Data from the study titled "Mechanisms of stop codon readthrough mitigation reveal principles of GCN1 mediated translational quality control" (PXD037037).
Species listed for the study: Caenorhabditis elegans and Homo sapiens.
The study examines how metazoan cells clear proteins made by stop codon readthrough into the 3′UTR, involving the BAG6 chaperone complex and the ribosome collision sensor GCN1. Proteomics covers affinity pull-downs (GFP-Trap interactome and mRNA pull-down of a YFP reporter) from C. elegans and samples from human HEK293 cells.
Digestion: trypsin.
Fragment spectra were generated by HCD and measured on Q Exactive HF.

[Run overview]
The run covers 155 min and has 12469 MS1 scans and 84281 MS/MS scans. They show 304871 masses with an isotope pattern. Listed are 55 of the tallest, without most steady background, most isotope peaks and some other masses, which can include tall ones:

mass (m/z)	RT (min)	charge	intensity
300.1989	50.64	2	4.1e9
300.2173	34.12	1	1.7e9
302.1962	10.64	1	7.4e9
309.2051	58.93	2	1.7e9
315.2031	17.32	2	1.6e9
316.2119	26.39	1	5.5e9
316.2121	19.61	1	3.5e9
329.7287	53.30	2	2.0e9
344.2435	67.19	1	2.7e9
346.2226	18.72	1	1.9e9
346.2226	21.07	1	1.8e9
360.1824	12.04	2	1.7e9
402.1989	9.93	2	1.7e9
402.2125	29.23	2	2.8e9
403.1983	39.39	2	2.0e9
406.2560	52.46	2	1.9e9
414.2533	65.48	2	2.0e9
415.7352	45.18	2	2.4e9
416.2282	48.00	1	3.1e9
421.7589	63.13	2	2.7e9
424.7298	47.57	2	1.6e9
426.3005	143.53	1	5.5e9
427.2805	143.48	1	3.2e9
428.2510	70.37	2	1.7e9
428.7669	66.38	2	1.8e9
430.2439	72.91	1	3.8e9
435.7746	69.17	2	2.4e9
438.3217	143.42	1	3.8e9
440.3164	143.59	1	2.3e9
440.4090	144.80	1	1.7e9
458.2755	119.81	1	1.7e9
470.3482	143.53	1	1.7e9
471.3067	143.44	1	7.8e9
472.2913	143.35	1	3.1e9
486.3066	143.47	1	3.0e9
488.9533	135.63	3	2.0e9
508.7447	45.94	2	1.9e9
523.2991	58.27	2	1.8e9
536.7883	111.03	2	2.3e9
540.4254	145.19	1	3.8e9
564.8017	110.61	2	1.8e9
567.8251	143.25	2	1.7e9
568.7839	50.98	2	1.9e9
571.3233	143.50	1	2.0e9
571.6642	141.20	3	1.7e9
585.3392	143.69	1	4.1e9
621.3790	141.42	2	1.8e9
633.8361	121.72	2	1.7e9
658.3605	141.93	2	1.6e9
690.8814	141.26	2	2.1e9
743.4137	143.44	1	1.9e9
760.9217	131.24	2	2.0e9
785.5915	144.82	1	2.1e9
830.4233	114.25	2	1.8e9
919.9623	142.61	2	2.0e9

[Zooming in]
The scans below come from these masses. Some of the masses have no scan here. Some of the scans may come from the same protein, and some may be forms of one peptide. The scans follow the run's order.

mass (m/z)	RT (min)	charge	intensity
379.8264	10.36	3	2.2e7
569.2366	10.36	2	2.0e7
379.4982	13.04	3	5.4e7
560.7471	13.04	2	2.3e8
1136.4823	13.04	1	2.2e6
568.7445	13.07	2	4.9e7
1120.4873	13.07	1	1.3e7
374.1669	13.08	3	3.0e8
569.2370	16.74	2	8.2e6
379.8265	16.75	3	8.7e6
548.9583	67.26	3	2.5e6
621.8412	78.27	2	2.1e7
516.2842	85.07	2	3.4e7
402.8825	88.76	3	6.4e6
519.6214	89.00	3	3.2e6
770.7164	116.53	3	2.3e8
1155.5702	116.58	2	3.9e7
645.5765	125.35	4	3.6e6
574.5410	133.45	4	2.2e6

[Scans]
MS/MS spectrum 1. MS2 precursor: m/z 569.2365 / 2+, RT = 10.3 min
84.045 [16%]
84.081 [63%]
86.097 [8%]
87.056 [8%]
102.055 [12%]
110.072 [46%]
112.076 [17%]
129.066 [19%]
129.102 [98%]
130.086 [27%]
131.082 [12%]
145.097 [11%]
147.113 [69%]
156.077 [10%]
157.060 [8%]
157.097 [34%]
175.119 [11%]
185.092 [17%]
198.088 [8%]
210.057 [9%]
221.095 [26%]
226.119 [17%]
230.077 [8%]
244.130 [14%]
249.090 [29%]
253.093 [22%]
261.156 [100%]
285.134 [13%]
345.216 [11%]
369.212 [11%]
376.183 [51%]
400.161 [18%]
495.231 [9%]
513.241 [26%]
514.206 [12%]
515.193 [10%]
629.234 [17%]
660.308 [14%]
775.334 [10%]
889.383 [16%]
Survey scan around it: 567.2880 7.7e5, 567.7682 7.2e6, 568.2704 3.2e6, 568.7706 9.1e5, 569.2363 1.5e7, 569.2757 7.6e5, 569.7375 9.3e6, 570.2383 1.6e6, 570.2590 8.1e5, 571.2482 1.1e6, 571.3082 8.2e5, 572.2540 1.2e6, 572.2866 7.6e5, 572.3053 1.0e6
Candidate: M[Oxidation]TNDFHN[Deamidated]NK (95%)
Source protein: Small ribosomal subunit protein eS17 (rps-17, O01692)
Identified fragments: 84.081 = imm(K-NH3), 87.056 = imm(N), 110.072 = imm(H), 129.102 = y1-H2O, 130.086 = y1-NH3, 147.113 = y1, 185.092 = b2-CH4SO, 221.095 = a2, 230.077 = int ND, 244.130 = y2-NH3, 249.090 = b2, 253.093 = int HN[Deamidated], 261.156 = y2, 285.134 = int FH, 376.183 = y3, 400.161 = int DFH, 495.231 = y4-H2O, 513.241 = y4, 514.206 = int NDFH, 660.308 = y5, 775.334 = y6, 889.383 = y7

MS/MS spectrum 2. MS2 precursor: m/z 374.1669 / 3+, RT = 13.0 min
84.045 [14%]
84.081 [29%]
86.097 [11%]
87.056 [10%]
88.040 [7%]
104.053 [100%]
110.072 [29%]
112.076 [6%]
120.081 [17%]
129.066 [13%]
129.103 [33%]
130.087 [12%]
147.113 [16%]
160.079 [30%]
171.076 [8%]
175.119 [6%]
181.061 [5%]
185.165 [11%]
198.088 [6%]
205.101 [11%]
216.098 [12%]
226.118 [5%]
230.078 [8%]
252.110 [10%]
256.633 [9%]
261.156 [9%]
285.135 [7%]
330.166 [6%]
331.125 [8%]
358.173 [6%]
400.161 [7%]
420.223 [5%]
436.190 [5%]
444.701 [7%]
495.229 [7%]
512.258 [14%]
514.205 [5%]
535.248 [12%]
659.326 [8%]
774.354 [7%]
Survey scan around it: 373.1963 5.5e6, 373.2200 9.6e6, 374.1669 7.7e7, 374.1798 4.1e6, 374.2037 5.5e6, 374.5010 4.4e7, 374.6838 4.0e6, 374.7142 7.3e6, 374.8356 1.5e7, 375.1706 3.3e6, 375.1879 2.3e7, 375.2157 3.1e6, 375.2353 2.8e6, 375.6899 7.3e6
Candidate: MTNDFHNNK (99%)
Source protein: Small ribosomal subunit protein eS17 (rps-17, O01692)
Identified fragments: 84.081 = imm(K-NH3), 87.056 = imm(N), 88.040 = imm(D), 104.053 = imm(M), 110.072 = imm(H), 120.081 = imm(F), 129.103 = y1-H2O, 130.087 = y1-NH3, 147.113 = y1, 198.088 = int TN-H2O, 205.101 = a2, 216.098 = int TN, 230.078 = int ND, 252.110 = int HN, 256.633 = y4²⁺, 261.156 = y2, 285.135 = int FH, 330.166 = y5²⁺, 331.125 = int TND, 358.173 = y3-NH3, 400.161 = int DFH, 436.190 = y7-NH3²⁺, 444.701 = y7²⁺, 495.229 = y8²⁺, 512.258 = y4, 514.205 = int NDFH, 659.326 = y5, 774.354 = y6

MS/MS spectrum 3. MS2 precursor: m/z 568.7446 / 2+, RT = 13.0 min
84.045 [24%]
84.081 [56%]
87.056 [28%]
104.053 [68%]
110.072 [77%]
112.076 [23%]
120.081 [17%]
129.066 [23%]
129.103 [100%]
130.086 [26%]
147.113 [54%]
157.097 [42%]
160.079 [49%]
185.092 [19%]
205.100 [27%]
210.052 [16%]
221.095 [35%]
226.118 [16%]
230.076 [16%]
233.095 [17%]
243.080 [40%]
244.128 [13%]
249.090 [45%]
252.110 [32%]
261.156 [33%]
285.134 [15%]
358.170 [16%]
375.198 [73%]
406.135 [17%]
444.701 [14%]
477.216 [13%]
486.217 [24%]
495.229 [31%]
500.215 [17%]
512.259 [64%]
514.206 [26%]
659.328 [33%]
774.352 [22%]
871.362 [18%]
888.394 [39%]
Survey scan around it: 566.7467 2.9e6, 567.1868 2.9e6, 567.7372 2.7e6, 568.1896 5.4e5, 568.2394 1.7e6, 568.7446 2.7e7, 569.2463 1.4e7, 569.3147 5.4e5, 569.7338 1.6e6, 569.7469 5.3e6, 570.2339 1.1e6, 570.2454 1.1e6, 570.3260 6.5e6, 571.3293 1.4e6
Against scan 1, this peptide measures about 0.98 Da lighter. The peaks in common include scan 1's b2, y1 and y2. Moved by the same mass: that scan's y3 to 375.198, y4 to 512.259, y5 to 659.328, y6 to 774.352, y7 to 888.394.
Candidate: M[Oxidation]TNDFHNNK (99%)
Source protein: Small ribosomal subunit protein eS17 (rps-17, O01692)
Identified fragments: 84.081 = imm(K-NH3), 87.056 = imm(N), 104.053 = imm(M), 110.072 = imm(H), 120.081 = imm(F), 129.103 = y1-H2O, 130.086 = y1-NH3, 147.113 = y1, 185.092 = b2-CH4SO, 221.095 = a2, 230.076 = int ND, 244.128 = y2-NH3, 249.090 = b2, 252.110 = int HN, 261.156 = y2, 285.134 = int FH, 358.170 = y3-NH3, 375.198 = y3, 444.701 = y7²⁺, 486.217 = y8-H2O²⁺, 495.229 = y8²⁺, 512.259 = y4, 514.206 = int NDFH, 659.328 = y5, 774.352 = y6, 871.362 = y7-NH3, 888.394 = y7

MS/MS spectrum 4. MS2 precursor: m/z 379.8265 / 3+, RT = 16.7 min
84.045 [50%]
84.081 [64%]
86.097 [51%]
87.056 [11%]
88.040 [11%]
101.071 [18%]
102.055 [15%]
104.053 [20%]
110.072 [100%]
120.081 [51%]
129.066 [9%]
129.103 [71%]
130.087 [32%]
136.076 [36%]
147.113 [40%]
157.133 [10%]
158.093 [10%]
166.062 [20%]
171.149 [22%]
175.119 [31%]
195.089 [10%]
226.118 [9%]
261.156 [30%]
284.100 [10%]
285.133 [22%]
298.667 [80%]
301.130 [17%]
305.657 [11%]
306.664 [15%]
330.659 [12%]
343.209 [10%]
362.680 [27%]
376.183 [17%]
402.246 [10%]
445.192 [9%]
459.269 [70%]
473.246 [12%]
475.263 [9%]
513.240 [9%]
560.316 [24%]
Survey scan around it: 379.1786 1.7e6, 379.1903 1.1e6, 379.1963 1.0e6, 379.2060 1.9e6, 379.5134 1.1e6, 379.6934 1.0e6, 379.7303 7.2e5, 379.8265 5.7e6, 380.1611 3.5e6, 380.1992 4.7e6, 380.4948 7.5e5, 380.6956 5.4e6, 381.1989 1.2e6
The same neutral mass as scan 1, at another charge, but 6 min later. The peaks in common include scan 1's y1, y2, y3 and y4.
Candidate: M[Oxidation]TNDFHN[Deamidated]NK (90%); M[Oxidation]TNDFHNN[Deamidated]K (5%)
The fragments leave the site open.
Source protein: Small ribosomal subunit protein eS17 (rps-17, O01692)
Identified fragments, taking the likeliest candidate: 84.081 = imm(K-NH3), 87.056 = imm(N), 88.040 = imm(D), 104.053 = imm(M), 110.072 = imm(H), 120.081 = imm(F), 129.103 = y1-H2O, 130.087 = y1-NH3, 147.113 = y1, 261.156 = y2, 330.659 = y5²⁺, 376.183 = y3, 445.192 = y7²⁺, 513.240 = y4

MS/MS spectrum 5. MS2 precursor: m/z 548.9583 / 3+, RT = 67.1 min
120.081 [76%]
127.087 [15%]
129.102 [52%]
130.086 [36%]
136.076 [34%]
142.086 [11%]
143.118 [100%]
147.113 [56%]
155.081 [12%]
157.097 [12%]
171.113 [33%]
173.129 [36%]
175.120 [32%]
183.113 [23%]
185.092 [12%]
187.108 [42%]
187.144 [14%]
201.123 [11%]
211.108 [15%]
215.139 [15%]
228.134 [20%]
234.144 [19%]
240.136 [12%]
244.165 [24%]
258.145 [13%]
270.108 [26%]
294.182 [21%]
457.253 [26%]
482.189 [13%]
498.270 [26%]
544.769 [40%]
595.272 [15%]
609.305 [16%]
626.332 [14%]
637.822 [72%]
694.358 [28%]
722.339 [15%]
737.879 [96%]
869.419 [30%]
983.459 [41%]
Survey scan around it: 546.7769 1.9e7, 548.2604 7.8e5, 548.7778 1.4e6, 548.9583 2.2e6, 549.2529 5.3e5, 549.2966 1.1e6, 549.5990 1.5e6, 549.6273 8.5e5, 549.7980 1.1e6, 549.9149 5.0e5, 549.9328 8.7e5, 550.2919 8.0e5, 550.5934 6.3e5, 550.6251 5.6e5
Candidate: GISIK[Carboxymethyl]LQEEERER (40%); none of these (60%)
Source protein: Small ribosomal subunit protein eS17 (rps-17, O01692) (or a close relative), if the peptide is right
Identified fragments: 143.118 = a2, 171.113 = b2, 175.120 = y1, 240.136 = b3-H2O, 258.145 = b3, 544.769 = y8²⁺, 637.822 = y9²⁺, 694.358 = y10²⁺, 737.879 = y11²⁺

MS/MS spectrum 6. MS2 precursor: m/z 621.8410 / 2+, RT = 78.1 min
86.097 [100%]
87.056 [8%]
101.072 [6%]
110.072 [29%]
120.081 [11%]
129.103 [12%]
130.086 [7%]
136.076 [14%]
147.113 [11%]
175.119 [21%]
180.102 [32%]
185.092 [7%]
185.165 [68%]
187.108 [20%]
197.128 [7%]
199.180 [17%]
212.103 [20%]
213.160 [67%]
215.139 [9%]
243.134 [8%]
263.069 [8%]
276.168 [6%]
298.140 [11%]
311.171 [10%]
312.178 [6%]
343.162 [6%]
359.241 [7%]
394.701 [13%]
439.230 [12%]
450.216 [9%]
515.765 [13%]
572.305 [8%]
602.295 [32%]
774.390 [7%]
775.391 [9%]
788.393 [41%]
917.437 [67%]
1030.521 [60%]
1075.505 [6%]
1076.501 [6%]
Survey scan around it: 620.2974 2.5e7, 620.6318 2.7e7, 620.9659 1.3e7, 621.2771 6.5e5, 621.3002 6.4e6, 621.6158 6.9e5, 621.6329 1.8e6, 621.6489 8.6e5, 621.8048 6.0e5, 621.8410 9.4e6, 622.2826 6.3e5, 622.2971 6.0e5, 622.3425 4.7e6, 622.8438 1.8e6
Candidate: VLIEK[Carboxymethyl]YYTR (55%); VIIEK[Carboxymethyl]YYTR (20%); none of these (25%)
Mass alone cannot separate the I and L versions.
Source protein: Small ribosomal subunit protein eS17 (rps-17, O01692) (or a close relative), if the peptide is right
Identified fragments, taking the likeliest candidate: 86.097 = imm(L/I), 136.076 = imm(Y), 175.119 = y1, 185.165 = a2, 213.160 = b2, 215.139 = int IE-CO, 243.134 = int IE, 276.168 = y2, 394.701 = y5²⁺, 439.230 = y3, 450.216 = y6-H2O²⁺, 515.765 = y7²⁺, 572.305 = y8²⁺, 602.295 = y4, 788.393 = y5, 917.437 = y6, 1030.521 = y7

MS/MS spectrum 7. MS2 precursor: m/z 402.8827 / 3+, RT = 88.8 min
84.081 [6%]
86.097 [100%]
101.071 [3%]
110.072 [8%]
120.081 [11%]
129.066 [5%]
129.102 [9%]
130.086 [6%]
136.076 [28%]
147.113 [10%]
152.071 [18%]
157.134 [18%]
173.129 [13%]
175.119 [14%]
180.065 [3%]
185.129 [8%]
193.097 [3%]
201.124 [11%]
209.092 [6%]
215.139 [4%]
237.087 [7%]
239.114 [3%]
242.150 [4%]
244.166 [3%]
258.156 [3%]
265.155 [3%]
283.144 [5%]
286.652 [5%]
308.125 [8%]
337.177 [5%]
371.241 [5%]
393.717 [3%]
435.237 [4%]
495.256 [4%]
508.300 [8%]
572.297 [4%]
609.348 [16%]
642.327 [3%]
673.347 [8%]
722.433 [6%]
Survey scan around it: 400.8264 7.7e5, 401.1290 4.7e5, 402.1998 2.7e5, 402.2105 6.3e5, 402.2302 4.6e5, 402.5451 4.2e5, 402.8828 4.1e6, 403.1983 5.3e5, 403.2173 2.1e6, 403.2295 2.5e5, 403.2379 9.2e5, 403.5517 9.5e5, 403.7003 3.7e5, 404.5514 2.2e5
Candidate: no confident match

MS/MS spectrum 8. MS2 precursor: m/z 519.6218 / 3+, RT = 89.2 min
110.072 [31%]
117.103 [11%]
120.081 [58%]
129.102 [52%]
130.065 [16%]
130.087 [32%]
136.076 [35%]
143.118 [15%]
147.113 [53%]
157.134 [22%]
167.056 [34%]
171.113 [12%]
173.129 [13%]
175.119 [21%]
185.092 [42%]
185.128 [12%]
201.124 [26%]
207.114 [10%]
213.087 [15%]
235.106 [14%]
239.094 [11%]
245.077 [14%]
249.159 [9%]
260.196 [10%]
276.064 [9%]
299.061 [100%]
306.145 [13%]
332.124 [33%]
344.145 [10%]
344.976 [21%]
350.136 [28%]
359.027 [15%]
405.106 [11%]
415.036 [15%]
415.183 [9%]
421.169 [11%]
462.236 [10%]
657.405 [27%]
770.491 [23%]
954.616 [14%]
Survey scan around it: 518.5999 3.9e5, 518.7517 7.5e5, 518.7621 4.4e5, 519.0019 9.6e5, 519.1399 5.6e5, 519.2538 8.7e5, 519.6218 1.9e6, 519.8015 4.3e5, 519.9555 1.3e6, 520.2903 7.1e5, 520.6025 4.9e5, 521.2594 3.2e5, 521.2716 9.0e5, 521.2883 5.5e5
Candidate: VC[Carbamidomethyl]DEVAIIGSKPLR (90%)
Source protein: Small ribosomal subunit protein eS17 (rps-17, O01692)
Identified fragments: 175.119 = y1, 657.405 = y6, 770.491 = y7, 954.616 = y9

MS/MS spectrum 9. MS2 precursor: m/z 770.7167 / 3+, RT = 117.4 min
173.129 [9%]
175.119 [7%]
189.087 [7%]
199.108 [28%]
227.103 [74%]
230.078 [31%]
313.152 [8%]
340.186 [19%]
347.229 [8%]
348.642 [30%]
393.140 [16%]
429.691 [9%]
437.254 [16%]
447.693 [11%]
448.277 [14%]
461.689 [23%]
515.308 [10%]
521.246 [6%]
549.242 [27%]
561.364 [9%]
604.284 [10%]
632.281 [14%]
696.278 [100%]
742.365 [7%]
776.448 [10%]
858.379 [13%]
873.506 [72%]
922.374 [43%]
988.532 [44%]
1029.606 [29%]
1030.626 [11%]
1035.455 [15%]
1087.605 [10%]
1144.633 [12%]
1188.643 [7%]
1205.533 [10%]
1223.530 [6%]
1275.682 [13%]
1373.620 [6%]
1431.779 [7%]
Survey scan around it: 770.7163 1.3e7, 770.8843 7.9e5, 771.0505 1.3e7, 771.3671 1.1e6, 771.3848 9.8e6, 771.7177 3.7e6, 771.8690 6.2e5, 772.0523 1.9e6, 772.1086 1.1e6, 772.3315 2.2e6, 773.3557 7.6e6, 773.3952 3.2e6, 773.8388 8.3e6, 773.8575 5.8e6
Candidate: RDNYM[Oxidation]PEISTVDPSQLTSIK (99%)
Source protein: Small ribosomal subunit protein eS17 (rps-17, O01692)
Identified fragments: 189.087 = int ST, 199.108 = int PE-CO, 227.103 = int PE, 230.078 = int DN, 313.152 = int PSQ, 340.186 = int PEI, 347.229 = y3, 348.642 = b5²⁺, 393.140 = int DNY, 437.254 = y8²⁺, 448.277 = y4, 461.689 = b7²⁺, 521.246 = a4, 549.242 = b4, 561.364 = y5, 632.281 = b5-CH4SO, 696.278 = b5, 776.448 = y7, 858.379 = b7-CH4SO, 873.506 = y8, 922.374 = b7, 988.532 = y9, 1035.455 = b8, 1087.605 = y10, 1188.643 = y11, 1205.533 = b10-H2O, 1223.530 = b10, 1275.682 = y12

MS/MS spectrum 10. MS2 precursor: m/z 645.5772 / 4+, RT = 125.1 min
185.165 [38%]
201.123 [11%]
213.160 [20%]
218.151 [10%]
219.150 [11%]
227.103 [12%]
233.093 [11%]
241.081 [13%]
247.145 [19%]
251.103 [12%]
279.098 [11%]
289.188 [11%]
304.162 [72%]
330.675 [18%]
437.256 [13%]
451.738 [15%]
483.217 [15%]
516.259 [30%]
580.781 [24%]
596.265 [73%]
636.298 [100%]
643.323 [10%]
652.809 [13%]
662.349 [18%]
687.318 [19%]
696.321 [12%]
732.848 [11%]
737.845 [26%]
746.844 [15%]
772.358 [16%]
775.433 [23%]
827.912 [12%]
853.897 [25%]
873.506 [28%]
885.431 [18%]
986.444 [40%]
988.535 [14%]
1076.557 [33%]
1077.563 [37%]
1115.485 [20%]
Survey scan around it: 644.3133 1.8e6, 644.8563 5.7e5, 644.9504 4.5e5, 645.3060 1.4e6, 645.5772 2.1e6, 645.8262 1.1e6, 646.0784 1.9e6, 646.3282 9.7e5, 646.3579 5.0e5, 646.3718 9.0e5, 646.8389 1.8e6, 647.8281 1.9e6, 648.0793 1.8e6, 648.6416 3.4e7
Compared with scan 9, the neutral mass is about 269.15 Da heavier. Recurring here: scan 9's y8, y8²⁺ and y9. Shifted by that mass, divided by the ion's charge: scan 9's b5²⁺ to 483.217 (b7²⁺ here), b7²⁺ to 596.265 (b9²⁺ here).
Candidate: ERRDNYMPEISTVDPSQLTSIK (90%)
Source protein: Small ribosomal subunit protein eS17 (rps-17, O01692)
Identified fragments: 437.256 = y8²⁺, 483.217 = b7²⁺, 596.265 = b9²⁺, 652.809 = b10²⁺, 687.318 = b11-H2O²⁺, 696.321 = b11²⁺, 737.845 = b12-H2O²⁺, 746.844 = b12²⁺, 853.897 = b14²⁺, 873.506 = y8, 988.535 = y9

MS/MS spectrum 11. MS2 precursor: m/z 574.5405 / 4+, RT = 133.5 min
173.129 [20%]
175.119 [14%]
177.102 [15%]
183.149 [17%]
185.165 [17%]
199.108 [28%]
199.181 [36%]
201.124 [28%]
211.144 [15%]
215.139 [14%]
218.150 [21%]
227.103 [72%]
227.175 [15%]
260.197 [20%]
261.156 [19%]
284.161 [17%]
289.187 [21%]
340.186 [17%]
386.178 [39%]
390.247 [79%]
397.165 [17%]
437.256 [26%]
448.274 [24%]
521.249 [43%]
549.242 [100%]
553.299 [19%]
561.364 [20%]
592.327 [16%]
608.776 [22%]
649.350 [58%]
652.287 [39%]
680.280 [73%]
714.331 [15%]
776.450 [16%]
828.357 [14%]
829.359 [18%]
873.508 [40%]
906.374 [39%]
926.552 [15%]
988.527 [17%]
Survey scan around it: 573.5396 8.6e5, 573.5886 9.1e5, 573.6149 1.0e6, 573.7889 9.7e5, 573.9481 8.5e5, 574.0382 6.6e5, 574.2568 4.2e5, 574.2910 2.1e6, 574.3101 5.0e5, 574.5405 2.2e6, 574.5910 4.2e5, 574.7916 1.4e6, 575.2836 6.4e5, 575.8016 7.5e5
Candidate: RDNYMPEISTVDPSQLTSIK via the M+1 peak (99%)
Source protein: Small ribosomal subunit protein eS17 (rps-17, O01692)
Identified fragments: 260.197 = y2, 340.186 = int PEI, 386.178 = b3, 437.256 = y8²⁺, 448.274 = y4, 521.249 = a4, 549.242 = b4, 561.364 = y5, 652.287 = a5, 680.280 = b5, 776.450 = y7, 873.508 = y8, 906.374 = b7, 988.527 = y9

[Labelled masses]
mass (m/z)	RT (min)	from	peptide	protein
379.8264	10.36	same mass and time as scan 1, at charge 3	M[Oxidation]TNDFHN[Deamidated]NK	rps-17
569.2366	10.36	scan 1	M[Oxidation]TNDFHN[Deamidated]NK	rps-17
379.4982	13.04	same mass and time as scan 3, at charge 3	M[Oxidation]TNDFHNNK	rps-17
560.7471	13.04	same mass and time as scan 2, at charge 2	MTNDFHNNK	rps-17
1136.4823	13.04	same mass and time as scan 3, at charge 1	M[Oxidation]TNDFHNNK	rps-17
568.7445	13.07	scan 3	M[Oxidation]TNDFHNNK	rps-17
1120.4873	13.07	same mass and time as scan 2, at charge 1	MTNDFHNNK	rps-17
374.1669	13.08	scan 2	MTNDFHNNK	rps-17
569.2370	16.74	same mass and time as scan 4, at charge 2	M[Oxidation]TNDFHN[Deamidated]NK (site uncertain)	rps-17
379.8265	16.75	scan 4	M[Oxidation]TNDFHN[Deamidated]NK (site uncertain)	rps-17
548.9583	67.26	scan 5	GISIK[Carboxymethyl]LQEEERER (only a guess)	rps-17 (or a close relative), if the peptide is right
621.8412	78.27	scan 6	VLIEK[Carboxymethyl]YYTR (uncertain)	rps-17 (or a close relative), if the peptide is right
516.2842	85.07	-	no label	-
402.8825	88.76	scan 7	no label	-
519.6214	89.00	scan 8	VC[Carbamidomethyl]DEVAIIGSKPLR	rps-17
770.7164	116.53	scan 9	RDNYM[Oxidation]PEISTVDPSQLTSIK	rps-17
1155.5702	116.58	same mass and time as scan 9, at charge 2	RDNYM[Oxidation]PEISTVDPSQLTSIK	rps-17
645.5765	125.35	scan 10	ERRDNYMPEISTVDPSQLTSIK	rps-17
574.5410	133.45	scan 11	RDNYMPEISTVDPSQLTSIK via the M+1 peak	rps-17

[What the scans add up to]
- Scans 1, 2, 3, 4, 8, 9, 10 and 11: 4 peptides of Small ribosomal subunit protein eS17 (rps-17, O01692). These scans cover residues 24-32, 34-47 and 79-100 of its 130 residues. Scans 5 and 6 may belong here too.